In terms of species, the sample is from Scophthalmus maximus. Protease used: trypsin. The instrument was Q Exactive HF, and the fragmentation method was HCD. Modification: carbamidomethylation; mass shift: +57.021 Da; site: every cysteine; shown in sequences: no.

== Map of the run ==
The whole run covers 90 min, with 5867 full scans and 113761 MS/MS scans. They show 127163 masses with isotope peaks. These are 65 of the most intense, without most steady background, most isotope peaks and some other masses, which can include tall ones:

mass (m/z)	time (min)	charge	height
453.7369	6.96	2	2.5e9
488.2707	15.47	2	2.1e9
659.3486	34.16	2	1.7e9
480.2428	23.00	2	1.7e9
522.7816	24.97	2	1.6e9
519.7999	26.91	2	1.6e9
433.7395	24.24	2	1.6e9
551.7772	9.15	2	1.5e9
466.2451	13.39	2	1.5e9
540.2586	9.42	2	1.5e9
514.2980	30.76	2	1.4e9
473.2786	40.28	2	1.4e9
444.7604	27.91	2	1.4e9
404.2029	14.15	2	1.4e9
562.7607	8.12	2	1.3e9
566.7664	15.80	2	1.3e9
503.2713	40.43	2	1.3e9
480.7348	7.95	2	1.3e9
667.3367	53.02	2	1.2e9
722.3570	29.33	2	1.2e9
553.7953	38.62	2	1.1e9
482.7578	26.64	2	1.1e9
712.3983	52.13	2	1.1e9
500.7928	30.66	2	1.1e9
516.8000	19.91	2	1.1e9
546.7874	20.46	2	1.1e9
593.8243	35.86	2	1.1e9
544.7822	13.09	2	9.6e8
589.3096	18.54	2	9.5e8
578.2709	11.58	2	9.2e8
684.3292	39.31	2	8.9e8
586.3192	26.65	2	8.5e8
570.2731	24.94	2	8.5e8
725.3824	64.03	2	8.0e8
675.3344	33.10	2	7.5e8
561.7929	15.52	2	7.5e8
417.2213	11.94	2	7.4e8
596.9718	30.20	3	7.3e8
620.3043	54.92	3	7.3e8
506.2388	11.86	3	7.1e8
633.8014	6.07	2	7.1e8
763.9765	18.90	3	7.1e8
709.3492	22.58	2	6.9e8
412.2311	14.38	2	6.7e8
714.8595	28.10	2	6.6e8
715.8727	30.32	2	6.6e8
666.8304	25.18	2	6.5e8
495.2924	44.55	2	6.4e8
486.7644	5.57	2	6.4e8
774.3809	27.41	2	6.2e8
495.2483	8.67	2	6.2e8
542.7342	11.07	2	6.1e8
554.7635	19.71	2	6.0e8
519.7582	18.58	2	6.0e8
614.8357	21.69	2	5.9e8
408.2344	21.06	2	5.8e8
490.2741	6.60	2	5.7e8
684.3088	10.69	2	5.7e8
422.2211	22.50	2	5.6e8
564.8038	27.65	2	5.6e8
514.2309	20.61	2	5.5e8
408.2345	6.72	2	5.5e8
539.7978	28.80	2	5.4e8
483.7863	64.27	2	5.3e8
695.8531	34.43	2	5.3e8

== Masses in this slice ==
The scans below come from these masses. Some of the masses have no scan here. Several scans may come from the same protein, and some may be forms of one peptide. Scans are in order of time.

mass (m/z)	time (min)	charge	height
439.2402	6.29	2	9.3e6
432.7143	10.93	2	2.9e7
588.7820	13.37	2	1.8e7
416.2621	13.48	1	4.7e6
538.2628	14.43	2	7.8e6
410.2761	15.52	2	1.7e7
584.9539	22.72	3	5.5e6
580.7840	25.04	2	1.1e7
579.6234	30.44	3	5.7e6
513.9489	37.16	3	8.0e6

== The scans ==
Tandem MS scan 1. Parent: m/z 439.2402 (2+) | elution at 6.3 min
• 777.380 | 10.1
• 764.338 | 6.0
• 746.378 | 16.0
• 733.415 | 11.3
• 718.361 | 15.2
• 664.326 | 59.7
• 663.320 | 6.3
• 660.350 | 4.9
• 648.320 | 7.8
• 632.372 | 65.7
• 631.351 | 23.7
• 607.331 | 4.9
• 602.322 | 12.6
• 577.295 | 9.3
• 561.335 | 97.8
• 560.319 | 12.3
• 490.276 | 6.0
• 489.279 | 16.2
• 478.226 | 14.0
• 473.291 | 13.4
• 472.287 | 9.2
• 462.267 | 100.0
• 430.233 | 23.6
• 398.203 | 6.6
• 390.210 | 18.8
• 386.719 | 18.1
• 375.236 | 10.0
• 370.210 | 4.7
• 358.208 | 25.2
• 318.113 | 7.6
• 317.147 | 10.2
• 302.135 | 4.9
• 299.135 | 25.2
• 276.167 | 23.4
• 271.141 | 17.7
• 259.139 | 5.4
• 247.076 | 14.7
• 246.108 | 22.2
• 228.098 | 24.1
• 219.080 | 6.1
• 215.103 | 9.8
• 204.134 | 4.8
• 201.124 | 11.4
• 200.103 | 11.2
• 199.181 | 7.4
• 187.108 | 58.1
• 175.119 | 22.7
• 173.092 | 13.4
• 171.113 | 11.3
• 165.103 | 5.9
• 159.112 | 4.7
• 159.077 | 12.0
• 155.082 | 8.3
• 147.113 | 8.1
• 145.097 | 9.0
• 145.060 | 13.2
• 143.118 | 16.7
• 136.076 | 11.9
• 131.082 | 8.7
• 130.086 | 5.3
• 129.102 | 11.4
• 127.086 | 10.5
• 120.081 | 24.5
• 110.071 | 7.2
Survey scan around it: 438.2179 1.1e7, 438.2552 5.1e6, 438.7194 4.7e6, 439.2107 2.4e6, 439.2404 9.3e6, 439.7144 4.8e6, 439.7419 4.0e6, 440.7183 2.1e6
Shortlist: {"SGTAVSVTR": "99%"}
Assigned peaks: 131.08 [GT-CO internal], 143.12 [AV-CO internal], 145.06 [b2], 145.10 [TA-CO internal], 155.08 [TA-H2O internal], 159.08 [GT internal], 159.11 [VS-CO internal], 171.11 [AV internal], 173.09 [TA internal], 175.12 [y1], 187.11 [VS internal], 201.12 [VT internal], 228.10 [b3-H2O], 246.11 [b3], 259.14 [y2-NH3], 276.17 [y2], 299.14 [b4-H2O], 317.15 [b4], 358.21 [y3-NH3], 375.24 [y3], 386.72 [y8-H2O^2+], 398.20 [b5-H2O], 430.23 [p-H2O^2+], 462.27 [y4], 561.34 [y5], 632.37 [y6], 733.42 [y7]

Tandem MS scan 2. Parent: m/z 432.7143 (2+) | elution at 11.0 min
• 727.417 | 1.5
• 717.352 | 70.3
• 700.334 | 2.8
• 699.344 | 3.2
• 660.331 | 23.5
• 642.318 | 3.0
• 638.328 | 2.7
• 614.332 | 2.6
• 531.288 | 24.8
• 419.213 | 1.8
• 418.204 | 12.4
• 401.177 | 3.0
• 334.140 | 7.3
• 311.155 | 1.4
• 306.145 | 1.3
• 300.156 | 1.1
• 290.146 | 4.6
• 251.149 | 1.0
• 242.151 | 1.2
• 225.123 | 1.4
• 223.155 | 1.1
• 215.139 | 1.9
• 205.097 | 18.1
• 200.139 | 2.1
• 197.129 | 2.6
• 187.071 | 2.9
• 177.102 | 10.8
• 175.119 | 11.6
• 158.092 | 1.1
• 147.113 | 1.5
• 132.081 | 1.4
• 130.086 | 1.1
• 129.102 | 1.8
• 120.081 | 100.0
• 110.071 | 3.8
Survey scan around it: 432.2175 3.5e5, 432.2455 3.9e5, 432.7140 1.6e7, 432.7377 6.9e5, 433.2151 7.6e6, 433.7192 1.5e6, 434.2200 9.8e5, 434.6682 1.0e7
Shortlist: {"FGELQDR": "99%"}
Assigned peaks: 120.08 [immonium F], 158.09 [y1-NH3], 175.12 [y1], 177.10 [a2], 187.07 [GE internal], 205.10 [b2], 242.15 [LQ internal], 290.15 [y2], 300.16 [GEL internal], 306.15 [a3], 334.14 [b3], 401.18 [y3-NH3], 418.20 [y3], 531.29 [y4], 642.32 [y5-H2O], 660.33 [y5], 699.34 [y6-H2O], 717.35 [y6]

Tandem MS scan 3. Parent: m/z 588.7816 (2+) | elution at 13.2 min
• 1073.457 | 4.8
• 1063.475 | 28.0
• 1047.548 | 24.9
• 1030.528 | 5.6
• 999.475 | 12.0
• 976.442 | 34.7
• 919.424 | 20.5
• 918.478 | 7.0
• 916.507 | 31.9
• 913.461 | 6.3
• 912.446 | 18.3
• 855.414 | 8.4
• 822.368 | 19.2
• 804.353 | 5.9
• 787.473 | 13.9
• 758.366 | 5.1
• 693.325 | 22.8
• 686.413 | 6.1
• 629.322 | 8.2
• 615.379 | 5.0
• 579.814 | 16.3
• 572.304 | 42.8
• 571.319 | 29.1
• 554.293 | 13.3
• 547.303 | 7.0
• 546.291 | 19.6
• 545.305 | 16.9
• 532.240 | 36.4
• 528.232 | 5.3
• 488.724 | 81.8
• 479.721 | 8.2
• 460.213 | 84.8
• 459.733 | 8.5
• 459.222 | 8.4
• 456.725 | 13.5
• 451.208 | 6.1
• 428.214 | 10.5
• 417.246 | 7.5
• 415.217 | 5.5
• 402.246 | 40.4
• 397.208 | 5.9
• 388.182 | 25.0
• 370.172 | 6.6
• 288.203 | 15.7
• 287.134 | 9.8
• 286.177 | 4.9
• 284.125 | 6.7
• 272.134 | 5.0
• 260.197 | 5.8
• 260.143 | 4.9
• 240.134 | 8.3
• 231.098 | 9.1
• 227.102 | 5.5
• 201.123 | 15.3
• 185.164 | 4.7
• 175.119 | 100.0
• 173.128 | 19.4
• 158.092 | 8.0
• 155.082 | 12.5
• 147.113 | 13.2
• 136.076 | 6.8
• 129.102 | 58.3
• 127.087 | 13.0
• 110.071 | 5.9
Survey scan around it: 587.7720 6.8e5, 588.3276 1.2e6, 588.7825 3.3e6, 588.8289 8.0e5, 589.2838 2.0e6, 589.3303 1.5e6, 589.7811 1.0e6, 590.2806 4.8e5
Shortlist: {"LSGPEM[+15.9949]EELR": "99%"}
Assigned peaks: 127.09 [GP-CO internal], 155.08 [GP internal], 158.09 [y1-NH3], 173.13 [a2], 175.12 [y1], 201.12 [b2], 227.10 [PE internal], 240.13 [b3-H2O], 284.13 [GPE internal], 288.20 [y2], 417.25 [y3], 428.21 [y7-CH4SO^2+], 451.21 [y7-H2O^2+], 456.73 [y8-CH4SO^2+], 460.21 [y7^2+], 479.72 [y8-H2O^2+], 488.72 [y8^2+], 532.24 [y9^2+], 546.29 [y4], 693.33 [y5], 758.37 [y6-CH4SO], 804.35 [y6-H2O], 822.37 [y6], 912.45 [y8-CH4SO], 919.42 [y7], 976.44 [y8], 999.48 [y9-CH4SO], 1063.48 [y9]

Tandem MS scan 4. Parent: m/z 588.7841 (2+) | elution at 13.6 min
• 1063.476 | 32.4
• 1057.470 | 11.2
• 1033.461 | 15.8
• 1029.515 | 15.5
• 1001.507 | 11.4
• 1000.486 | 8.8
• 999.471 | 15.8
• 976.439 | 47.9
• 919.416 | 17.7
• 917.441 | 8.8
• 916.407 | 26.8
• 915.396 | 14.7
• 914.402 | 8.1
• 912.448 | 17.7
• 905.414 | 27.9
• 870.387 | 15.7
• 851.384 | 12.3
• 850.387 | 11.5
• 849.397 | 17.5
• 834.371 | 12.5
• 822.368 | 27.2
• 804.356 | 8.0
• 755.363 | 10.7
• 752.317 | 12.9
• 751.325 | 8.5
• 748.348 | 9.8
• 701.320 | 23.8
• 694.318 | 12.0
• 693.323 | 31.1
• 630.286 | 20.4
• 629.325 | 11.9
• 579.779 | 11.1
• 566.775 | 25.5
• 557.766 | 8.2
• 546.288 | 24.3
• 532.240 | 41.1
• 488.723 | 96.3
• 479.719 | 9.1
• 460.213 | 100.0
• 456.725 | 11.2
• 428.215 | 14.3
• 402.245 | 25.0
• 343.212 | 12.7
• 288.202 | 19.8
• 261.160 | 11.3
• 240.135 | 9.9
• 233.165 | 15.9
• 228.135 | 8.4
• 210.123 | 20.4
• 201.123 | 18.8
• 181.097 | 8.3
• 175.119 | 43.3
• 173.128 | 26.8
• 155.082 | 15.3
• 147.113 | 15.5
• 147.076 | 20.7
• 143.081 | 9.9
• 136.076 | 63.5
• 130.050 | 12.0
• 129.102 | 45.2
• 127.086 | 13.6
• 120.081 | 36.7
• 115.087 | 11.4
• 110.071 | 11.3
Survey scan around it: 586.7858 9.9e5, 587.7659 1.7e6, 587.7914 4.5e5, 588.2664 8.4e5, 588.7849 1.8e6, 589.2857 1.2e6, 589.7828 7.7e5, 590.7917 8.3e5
Same precursor as scan 3 and at about the same time. Recurring here: scan 3's y5, y6, y7, y7^2+, y8, y8^2+, y9 and y9^2+.
Shortlist: {"LSGPEM[+15.9949]EELR": "99%"}
Assigned peaks: 127.09 [GP-CO internal], 155.08 [GP internal], 173.13 [a2], 175.12 [y1], 201.12 [b2], 240.14 [b3-H2O], 288.20 [y2], 428.22 [y7-CH4SO^2+], 456.73 [y8-CH4SO^2+], 460.21 [y7^2+], 479.72 [y8-H2O^2+], 488.72 [y8^2+], 532.24 [y9^2+], 546.29 [y4], 579.78 [p-H2O^2+], 629.33 [y5-CH4SO], 693.32 [y5], 804.36 [y6-H2O], 822.37 [y6], 912.45 [y8-CH4SO], 919.42 [y7], 976.44 [y8], 999.47 [y9-CH4SO], 1063.48 [y9]

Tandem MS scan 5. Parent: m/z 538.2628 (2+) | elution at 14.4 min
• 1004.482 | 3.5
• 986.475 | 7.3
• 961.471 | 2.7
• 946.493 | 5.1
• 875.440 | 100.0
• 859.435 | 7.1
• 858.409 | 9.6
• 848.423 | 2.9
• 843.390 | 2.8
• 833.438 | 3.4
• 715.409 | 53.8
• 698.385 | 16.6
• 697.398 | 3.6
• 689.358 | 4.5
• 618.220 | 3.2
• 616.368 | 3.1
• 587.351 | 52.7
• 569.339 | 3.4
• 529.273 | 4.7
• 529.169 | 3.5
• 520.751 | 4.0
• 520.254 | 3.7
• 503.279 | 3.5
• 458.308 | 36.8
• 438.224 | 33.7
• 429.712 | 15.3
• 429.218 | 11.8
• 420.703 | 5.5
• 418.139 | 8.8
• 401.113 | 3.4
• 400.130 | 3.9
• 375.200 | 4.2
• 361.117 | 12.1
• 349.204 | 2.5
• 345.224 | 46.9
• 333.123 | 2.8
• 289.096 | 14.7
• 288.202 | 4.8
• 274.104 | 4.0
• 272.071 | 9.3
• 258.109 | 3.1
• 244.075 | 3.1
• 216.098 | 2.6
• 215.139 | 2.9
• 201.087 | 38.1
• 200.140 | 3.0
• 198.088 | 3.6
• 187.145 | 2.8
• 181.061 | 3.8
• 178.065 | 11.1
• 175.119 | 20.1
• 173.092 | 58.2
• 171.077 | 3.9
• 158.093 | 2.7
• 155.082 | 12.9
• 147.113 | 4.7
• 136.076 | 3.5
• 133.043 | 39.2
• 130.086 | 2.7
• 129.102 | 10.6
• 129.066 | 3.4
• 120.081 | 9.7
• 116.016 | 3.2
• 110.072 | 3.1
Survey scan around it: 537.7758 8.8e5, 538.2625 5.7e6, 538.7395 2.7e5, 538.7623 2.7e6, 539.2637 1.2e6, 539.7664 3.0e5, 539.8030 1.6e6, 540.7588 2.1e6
Shortlist: {"AECQELGLR": "99%"}
Assigned peaks: 133.04 [immonium C(cam)], 158.09 [y1-NH3], 173.09 [a2], 175.12 [y1], 201.09 [b2], 258.11 [QE internal], 288.20 [y2], 289.10 [CQ internal], 333.12 [a3], 345.22 [y3], 349.20 [y6-H2O^2+], 361.12 [b3], 400.13 [ECQ-H2O internal], 418.14 [ECQ internal], 429.22 [y7-H2O^2+], 429.71 [y7-NH3^2+], 438.22 [y7^2+], 458.31 [y4], 569.34 [y5-H2O], 587.35 [y5], 618.22 [b5], 697.40 [y6-H2O], 698.39 [y6-NH3], 715.41 [y6], 858.41 [y7-NH3], 875.44 [y7], 986.48 [y8-H2O], 1004.48 [y8]

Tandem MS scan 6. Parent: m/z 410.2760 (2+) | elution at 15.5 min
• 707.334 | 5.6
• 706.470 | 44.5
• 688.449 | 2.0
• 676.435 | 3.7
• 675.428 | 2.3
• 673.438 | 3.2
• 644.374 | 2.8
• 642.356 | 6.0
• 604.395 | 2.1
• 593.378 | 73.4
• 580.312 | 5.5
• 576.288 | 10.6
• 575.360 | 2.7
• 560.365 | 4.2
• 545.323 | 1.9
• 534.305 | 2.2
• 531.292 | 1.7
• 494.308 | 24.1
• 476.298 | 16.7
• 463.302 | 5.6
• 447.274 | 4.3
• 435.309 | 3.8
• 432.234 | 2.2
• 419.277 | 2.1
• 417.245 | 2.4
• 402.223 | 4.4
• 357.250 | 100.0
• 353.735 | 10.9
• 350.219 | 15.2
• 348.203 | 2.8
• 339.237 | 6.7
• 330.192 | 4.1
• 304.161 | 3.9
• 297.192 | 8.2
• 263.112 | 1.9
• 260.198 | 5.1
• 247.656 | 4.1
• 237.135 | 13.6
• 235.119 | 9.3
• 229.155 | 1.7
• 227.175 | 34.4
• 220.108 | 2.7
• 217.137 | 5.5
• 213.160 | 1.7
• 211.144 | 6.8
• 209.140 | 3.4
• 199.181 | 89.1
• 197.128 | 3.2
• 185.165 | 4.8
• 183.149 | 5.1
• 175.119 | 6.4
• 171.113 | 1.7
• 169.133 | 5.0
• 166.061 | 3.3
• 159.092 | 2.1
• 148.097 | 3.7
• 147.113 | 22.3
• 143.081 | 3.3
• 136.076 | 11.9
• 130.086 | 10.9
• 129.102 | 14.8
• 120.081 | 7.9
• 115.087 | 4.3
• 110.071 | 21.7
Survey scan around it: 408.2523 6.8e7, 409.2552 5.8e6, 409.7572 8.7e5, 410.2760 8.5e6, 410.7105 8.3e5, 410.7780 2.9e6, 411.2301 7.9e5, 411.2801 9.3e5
Shortlist: {"LLVHPLK": "99%"}
Assigned peaks: 110.07 [immonium H], 129.10 [y1-H2O], 130.09 [y1-NH3], 147.11 [y1], 183.15 [PL-CO internal], 185.17 [LV-CO internal], 199.18 [a2], 209.14 [VH-CO internal], 211.14 [PL internal], 213.16 [LV internal], 227.18 [b2], 235.12 [HP internal], 237.14 [VH internal], 247.66 [y4^2+], 260.20 [y2], 297.19 [y5^2+], 339.24 [y3-H2O], 348.20 [HPL internal], 350.22 [LVH internal], 353.74 [y6^2+], 357.25 [y3], 435.31 [a4], 447.27 [LVHP internal], 463.30 [b4], 476.30 [y4-H2O], 494.31 [y4], 593.38 [y5], 673.44 [b6]

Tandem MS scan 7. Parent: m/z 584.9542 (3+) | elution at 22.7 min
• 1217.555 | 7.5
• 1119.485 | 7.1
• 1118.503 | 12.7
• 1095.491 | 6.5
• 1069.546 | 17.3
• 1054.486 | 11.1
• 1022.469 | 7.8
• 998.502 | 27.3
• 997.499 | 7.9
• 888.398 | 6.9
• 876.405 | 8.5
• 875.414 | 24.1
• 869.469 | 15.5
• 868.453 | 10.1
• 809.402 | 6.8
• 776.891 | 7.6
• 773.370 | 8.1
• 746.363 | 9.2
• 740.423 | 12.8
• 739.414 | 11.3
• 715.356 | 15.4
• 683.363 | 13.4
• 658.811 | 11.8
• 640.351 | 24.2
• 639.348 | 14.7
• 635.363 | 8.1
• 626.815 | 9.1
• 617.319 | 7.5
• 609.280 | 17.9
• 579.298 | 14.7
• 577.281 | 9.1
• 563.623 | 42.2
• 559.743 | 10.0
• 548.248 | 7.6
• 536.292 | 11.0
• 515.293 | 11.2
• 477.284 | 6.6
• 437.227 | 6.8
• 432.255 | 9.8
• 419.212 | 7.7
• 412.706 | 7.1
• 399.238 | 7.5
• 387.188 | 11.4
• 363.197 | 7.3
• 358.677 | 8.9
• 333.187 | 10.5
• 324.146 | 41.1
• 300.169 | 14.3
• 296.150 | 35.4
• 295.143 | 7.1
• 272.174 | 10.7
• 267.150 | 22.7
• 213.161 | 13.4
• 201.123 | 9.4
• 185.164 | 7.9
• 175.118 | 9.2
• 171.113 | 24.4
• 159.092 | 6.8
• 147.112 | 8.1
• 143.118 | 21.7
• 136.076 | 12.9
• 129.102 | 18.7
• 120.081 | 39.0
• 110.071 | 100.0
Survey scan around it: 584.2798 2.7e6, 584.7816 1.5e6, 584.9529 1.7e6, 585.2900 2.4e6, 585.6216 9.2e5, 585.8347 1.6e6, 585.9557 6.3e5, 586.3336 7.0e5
Shortlist: {"HWLVVTEDGHM[+15.9949]VTGR": "99%"}
Assigned peaks: 110.07 [immonium H], 159.09 [immonium W], 175.12 [y1], 296.15 [a2], 324.15 [b2], 333.19 [y3], 358.68 [y6^2+], 387.19 [y7^2+], 399.24 [WLV internal], 419.21 [b3-H2O], 432.26 [y4], 437.23 [b3], 515.29 [y5-CH4SO], 536.29 [b4], 559.74 [y10^2+], 563.62 [p-CH4SO^3+], 577.28 [y11-CH4SO^2+], 579.30 [y5], 609.28 [y11^2+], 626.82 [y12-CH4SO^2+], 635.36 [b5], 658.81 [y12^2+], 715.36 [y13^2+], 773.37 [y7], 888.40 [y8], 1054.49 [y10-CH4SO], 1217.56 [y11]

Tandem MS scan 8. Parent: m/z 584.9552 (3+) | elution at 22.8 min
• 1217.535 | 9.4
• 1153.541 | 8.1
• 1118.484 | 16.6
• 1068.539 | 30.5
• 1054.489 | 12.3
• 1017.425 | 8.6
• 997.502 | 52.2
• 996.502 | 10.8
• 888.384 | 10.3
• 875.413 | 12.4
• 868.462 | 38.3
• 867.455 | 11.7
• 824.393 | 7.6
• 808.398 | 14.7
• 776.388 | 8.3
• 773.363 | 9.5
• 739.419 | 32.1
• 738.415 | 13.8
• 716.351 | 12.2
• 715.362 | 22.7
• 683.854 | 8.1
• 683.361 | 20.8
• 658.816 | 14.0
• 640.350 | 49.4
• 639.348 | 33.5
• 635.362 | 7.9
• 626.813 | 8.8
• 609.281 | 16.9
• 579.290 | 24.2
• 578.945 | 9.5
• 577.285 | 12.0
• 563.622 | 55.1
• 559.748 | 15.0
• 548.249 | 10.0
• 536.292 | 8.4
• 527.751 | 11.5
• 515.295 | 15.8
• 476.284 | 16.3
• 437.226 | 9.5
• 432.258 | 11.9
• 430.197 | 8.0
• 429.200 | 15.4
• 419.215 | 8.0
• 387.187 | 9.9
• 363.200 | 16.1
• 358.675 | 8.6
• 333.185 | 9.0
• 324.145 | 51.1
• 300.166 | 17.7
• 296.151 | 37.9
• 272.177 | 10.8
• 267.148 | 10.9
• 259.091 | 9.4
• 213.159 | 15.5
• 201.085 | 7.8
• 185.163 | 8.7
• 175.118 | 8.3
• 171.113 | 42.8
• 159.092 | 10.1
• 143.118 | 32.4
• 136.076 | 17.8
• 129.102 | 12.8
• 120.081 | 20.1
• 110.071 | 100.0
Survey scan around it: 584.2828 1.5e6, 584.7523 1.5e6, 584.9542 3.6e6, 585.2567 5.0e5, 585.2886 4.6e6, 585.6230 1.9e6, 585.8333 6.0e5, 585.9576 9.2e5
Same precursor as scan 7 and at about the same time. Recurring here: scan 7's y7, y7^2+, y8, y10^2+, y11, y11^2+, y12^2+ and y13^2+.
Shortlist: {"HWLVVTEDGHM[+15.9949]VTGR": "99%"}
Assigned peaks: 110.07 [immonium H], 159.09 [immonium W], 175.12 [y1], 296.15 [a2], 324.15 [b2], 333.19 [y3], 358.68 [y6^2+], 387.19 [y7^2+], 419.22 [b3-H2O], 432.26 [y4], 437.23 [b3], 536.29 [b4], 559.75 [y10^2+], 563.62 [p-CH4SO^3+], 578.95 [p-H2O^3+], 579.29 [y5], 609.28 [y11^2+], 626.81 [y12-CH4SO^2+], 635.36 [b5], 658.82 [y12^2+], 715.36 [y13^2+], 716.35 [y6], 773.36 [y7], 808.40 [y14^2+], 824.39 [y8-CH4SO], 888.38 [y8], 1017.43 [y9], 1054.49 [y10-CH4SO], 1118.48 [y10], 1217.54 [y11]

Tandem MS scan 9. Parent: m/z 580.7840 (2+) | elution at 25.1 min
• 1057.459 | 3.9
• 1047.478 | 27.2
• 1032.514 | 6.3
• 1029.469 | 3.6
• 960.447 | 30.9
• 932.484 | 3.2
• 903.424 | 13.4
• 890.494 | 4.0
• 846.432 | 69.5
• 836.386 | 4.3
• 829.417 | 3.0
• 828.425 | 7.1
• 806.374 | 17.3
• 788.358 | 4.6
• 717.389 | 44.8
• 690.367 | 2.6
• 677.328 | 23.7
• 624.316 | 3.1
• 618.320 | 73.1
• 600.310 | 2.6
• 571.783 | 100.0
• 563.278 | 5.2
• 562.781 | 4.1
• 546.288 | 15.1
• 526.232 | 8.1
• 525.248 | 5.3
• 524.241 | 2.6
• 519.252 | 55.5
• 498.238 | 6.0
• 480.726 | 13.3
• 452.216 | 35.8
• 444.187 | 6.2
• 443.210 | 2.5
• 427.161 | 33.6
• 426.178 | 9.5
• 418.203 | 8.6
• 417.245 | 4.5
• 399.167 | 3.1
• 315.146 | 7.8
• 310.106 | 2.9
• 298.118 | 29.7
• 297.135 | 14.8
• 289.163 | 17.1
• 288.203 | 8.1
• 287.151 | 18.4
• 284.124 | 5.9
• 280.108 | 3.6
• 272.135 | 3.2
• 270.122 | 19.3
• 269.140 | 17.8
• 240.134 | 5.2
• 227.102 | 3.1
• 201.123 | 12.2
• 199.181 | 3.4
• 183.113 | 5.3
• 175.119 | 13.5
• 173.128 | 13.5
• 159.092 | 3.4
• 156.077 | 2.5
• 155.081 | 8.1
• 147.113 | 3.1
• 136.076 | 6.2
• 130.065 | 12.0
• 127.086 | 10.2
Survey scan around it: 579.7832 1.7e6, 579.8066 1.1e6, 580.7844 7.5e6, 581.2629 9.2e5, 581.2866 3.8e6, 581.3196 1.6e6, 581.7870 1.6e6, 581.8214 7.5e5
Compared with scan 3, the neutral mass is about 16.00 Da lighter. The peaks in common include scan 3's b2, y1, y2, y3 and y4. Moved by the same mass, divided by the ion's charge: scan 3's y5 to 677.33, y6 to 806.37, y7 to 903.42, y7^2+ to 452.22, y8 to 960.45.
Shortlist: {"LSGPEMEELR": "99%"}
Assigned peaks: 173.13 [a2], 175.12 [y1], 183.11 [b2-H2O], 201.12 [b2], 240.13 [b3-H2O], 284.12 [GPE internal], 288.20 [y2], 417.25 [y3], 443.21 [y7-H2O^2+], 452.22 [y7^2+], 480.73 [y8^2+], 524.24 [y9^2+], 546.29 [y4], 571.78 [p-H2O^2+], 677.33 [y5], 788.36 [y6-H2O], 806.37 [y6], 903.42 [y7], 960.45 [y8], 1029.47 [y9-H2O], 1047.48 [y9]

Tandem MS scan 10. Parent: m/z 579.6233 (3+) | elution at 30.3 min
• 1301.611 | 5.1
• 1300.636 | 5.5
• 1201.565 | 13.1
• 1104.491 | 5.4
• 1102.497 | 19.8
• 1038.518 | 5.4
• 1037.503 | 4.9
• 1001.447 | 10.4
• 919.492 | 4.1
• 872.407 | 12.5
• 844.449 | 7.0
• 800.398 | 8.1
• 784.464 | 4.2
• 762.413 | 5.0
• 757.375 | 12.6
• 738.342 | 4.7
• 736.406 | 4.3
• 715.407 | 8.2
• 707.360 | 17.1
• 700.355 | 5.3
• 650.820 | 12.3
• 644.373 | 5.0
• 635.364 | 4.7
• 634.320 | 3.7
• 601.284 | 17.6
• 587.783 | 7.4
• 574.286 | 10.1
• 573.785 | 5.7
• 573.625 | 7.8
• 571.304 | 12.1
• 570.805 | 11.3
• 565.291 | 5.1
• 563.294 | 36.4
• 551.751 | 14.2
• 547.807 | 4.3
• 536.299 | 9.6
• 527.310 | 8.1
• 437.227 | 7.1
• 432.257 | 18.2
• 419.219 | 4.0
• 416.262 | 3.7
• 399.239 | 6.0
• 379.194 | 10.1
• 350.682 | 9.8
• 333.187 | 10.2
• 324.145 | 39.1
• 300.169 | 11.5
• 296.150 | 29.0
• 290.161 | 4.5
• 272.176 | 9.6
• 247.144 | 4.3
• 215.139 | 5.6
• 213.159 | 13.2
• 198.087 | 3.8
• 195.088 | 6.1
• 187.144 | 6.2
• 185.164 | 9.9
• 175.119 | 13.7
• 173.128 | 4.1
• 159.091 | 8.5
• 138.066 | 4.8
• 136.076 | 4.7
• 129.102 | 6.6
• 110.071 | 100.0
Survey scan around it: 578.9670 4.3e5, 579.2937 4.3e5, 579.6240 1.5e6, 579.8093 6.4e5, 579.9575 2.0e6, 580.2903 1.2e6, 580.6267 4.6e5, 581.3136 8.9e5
Relative to scan 7, this peptide measures about 15.99 Da lighter. Recurring here: scan 7's b2, b3, b4, b5, y1, y3 and y4. Moved by the same mass, divided by the ion's charge: that scan's y5 to 563.29, y6^2+ to 350.68, y7 to 757.38, y7^2+ to 379.19, y8 to 872.41.
Shortlist: {"HWLVVTEDGHMVTGR": "99%"}
Assigned peaks: 110.07 [immonium H], 159.09 [immonium W], 175.12 [y1], 185.16 [LV-CO internal], 195.09 [GH internal], 213.16 [LV internal], 272.18 [WL-CO internal], 296.15 [a2], 300.17 [WL internal], 324.15 [b2], 333.19 [y3], 350.68 [y6^2+], 379.19 [y7^2+], 399.24 [WLV internal], 419.22 [b3-H2O], 432.26 [y4], 437.23 [b3], 536.30 [b4], 551.75 [y10^2+], 563.29 [y5], 573.63 [p-H2O^3+], 587.78 [b10^2+], 601.28 [y11^2+], 635.36 [b5], 650.82 [y12^2+], 700.36 [y6], 707.36 [y13^2+], 736.41 [b6], 757.38 [y7], 800.40 [y14^2+], 872.41 [y8], 1001.45 [y9], 1037.50 [b9], 1102.50 [y10], 1201.57 [y11], 1300.64 [y12]
Probable co-eluting peptide: QSVEADIAGLR/2 at m/z 579.81, with 416.26 [y4], 644.37 [y6], 715.41 [y7], 844.45 [y8]

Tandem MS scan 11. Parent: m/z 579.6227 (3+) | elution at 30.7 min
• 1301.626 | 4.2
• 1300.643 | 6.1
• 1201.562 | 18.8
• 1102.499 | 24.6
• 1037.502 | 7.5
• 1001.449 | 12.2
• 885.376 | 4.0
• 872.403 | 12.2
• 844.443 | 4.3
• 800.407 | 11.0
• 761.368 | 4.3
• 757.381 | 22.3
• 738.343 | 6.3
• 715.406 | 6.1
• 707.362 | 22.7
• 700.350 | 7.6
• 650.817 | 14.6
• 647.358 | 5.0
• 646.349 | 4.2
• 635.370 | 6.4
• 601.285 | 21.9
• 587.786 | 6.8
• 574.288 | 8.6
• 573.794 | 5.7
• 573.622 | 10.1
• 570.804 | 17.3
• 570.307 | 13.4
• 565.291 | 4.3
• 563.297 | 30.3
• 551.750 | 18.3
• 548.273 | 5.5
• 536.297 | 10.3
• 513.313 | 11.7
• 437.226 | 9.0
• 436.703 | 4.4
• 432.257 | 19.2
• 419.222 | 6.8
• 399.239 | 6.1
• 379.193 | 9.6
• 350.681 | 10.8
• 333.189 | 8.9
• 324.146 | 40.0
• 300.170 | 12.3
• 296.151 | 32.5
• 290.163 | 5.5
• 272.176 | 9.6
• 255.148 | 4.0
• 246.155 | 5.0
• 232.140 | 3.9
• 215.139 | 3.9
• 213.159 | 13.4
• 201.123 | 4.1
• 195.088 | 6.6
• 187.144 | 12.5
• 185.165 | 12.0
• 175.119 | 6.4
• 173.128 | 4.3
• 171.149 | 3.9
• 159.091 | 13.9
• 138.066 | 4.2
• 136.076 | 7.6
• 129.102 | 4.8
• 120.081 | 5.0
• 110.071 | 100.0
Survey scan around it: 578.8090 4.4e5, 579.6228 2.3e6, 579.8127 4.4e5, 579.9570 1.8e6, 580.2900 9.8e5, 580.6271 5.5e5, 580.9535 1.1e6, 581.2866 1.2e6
Same precursor as scan 10 and at about the same time. Shared peaks include that scan's y10, y10^2+, y11, y11^2+, y12, y12^2+, y13^2+ and y14^2+.
Shortlist: {"HWLVVTEDGHMVTGR": "99%"}
Assigned peaks: 110.07 [immonium H], 159.09 [immonium W], 173.13 [VT-CO internal], 175.12 [y1], 185.17 [LV-CO internal], 195.09 [GH internal], 201.12 [VT internal], 213.16 [LV internal], 232.14 [y2], 272.18 [WL-CO internal], 296.15 [a2], 300.17 [WL internal], 324.15 [b2], 333.19 [y3], 350.68 [y6^2+], 379.19 [y7^2+], 399.24 [WLV internal], 419.22 [b3-H2O], 432.26 [y4], 436.70 [y8^2+], 437.23 [b3], 536.30 [b4], 551.75 [y10^2+], 563.30 [y5], 573.62 [p-H2O^3+], 587.79 [b10^2+], 601.29 [y11^2+], 635.37 [b5], 650.82 [y12^2+], 700.35 [y6], 707.36 [y13^2+], 757.38 [y7], 800.41 [y14^2+], 872.40 [y8], 1001.45 [y9], 1037.50 [b9], 1102.50 [y10], 1201.56 [y11], 1300.64 [y12]

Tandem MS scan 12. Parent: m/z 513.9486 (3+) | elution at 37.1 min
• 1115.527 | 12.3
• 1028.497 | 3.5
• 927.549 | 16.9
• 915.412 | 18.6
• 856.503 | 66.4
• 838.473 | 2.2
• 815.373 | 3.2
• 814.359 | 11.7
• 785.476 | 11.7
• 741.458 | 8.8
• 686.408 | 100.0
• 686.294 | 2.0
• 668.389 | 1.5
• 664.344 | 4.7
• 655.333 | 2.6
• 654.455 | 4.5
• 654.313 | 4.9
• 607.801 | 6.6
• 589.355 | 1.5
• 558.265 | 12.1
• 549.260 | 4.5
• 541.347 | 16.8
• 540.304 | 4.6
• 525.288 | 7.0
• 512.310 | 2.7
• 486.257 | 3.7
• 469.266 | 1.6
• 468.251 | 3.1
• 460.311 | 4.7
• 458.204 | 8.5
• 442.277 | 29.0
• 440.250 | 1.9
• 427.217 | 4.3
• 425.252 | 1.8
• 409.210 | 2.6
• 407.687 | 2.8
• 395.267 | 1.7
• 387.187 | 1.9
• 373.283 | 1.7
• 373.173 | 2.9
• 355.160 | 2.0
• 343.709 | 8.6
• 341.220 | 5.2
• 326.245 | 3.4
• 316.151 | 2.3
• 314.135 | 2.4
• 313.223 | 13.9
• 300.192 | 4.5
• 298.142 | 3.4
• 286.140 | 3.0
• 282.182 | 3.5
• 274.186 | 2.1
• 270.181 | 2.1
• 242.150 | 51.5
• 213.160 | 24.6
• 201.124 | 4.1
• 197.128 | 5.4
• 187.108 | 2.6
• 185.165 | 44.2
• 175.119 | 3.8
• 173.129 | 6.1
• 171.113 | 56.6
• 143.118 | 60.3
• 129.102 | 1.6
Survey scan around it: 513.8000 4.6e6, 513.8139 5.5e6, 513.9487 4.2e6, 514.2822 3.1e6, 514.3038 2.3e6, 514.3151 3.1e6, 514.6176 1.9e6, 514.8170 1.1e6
Shortlist: {"LVLVSLTCEGGHVR": "99%"}
Assigned peaks: 175.12 [y1], 185.17 [a2], 213.16 [b2], 274.19 [y2], 282.18 [LVS-H2O internal], 300.19 [LVS internal], 326.25 [b3], 407.69 [y7^2+], 458.20 [y8^2+], 525.29 [y5], 549.26 [y10-H2O^2+], 558.27 [y10^2+], 607.80 [y11^2+], 655.33 [y12-H2O^2+], 664.34 [y12^2+], 814.36 [y7], 915.41 [y8], 1028.50 [y9], 1115.53 [y10]
Probable co-eluting peptide: VAAVPESLLK/2 at m/z 513.81, with 171.11 [b2], 242.15 [b3], 341.22 [b4], 373.28 [y3], 460.31 [y4], 589.36 [y5], 686.41 [y6], 785.48 [y7], 927.55 [y9]

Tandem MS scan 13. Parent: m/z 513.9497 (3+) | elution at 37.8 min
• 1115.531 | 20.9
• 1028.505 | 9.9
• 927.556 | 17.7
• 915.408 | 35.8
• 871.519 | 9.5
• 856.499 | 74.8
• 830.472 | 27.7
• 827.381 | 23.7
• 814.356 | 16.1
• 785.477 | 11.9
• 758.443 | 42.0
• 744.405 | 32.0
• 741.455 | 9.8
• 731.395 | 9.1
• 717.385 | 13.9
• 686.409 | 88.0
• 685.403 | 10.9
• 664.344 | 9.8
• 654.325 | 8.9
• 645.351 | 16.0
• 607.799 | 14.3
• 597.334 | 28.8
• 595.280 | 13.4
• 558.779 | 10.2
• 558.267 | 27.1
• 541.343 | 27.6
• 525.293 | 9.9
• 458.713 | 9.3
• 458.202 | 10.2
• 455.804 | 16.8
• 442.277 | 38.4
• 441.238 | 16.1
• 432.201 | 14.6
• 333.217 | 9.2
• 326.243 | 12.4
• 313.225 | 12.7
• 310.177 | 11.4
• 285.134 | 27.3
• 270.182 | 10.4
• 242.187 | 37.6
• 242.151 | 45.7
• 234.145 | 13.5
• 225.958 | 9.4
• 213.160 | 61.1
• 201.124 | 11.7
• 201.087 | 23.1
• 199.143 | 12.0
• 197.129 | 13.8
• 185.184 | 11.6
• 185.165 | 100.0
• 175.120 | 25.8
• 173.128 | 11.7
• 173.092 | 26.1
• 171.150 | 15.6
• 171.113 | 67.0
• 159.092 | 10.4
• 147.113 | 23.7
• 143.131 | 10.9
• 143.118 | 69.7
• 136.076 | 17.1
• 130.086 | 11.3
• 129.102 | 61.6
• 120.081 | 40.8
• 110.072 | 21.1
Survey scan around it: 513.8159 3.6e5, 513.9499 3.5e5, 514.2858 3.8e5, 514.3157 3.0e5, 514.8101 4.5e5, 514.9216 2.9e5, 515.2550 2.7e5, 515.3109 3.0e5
The same precursor as scan 12. Shared peaks include scan 12's y7, y8, y8^2+, y9, y10, y10^2+, y11^2+ and y12^2+.
Shortlist: {"LVLVSLTCEGGHVR": "99%"}
Assigned peaks: 110.07 [immonium H], 175.12 [y1], 185.17 [a2], 213.16 [b2], 326.24 [b3], 458.20 [y8^2+], 525.29 [y5], 558.27 [y10^2+], 607.80 [y11^2+], 654.33 [y6], 664.34 [y12^2+], 814.36 [y7], 915.41 [y8], 1028.51 [y9], 1115.53 [y10]
Probable co-eluting peptide: VAAVPESLLK/2 at m/z 513.81, with 147.11 [y1], 171.11 [b2], 242.15 [b3], 686.41 [y6], 785.48 [y7], 927.56 [y9]

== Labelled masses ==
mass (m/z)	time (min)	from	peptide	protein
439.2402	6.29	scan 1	SGTAVSVTR	MOSC domain-containing protein (A0A8D3DW71)
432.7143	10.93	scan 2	FGELQDR	MOSC domain-containing protein (A0A8D3DW71)
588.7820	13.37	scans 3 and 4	LSGPEM[+15.9949]EELR	MOSC domain-containing protein (A0A8D3DW71)
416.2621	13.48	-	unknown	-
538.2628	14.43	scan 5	AECQELGLR	MOSC domain-containing protein (A0A8D3DW71)
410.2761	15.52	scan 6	LLVHPLK	MOSC domain-containing protein (A0A8D3DW71)
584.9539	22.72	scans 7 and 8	HWLVVTEDGHM[+15.9949]VTGR	MOSC domain-containing protein (A0A8D3DW71)
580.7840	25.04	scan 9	LSGPEMEELR	MOSC domain-containing protein (A0A8D3DW71)
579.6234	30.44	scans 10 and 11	HWLVVTEDGHMVTGR	MOSC domain-containing protein (A0A8D3DW71)
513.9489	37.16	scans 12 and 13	LVLVSLTCEGGHVR	MOSC domain-containing protein (A0A8D3DW71)

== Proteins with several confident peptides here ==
- Scans 1, 2, 3, 4, 5, 6, 7, 8, 9, 10, 11, 12 and 13: 7 peptides of MOSC domain-containing protein (A0A8D3DW71). These scans cover residues 79-125 and 130-153 of its 354 residues.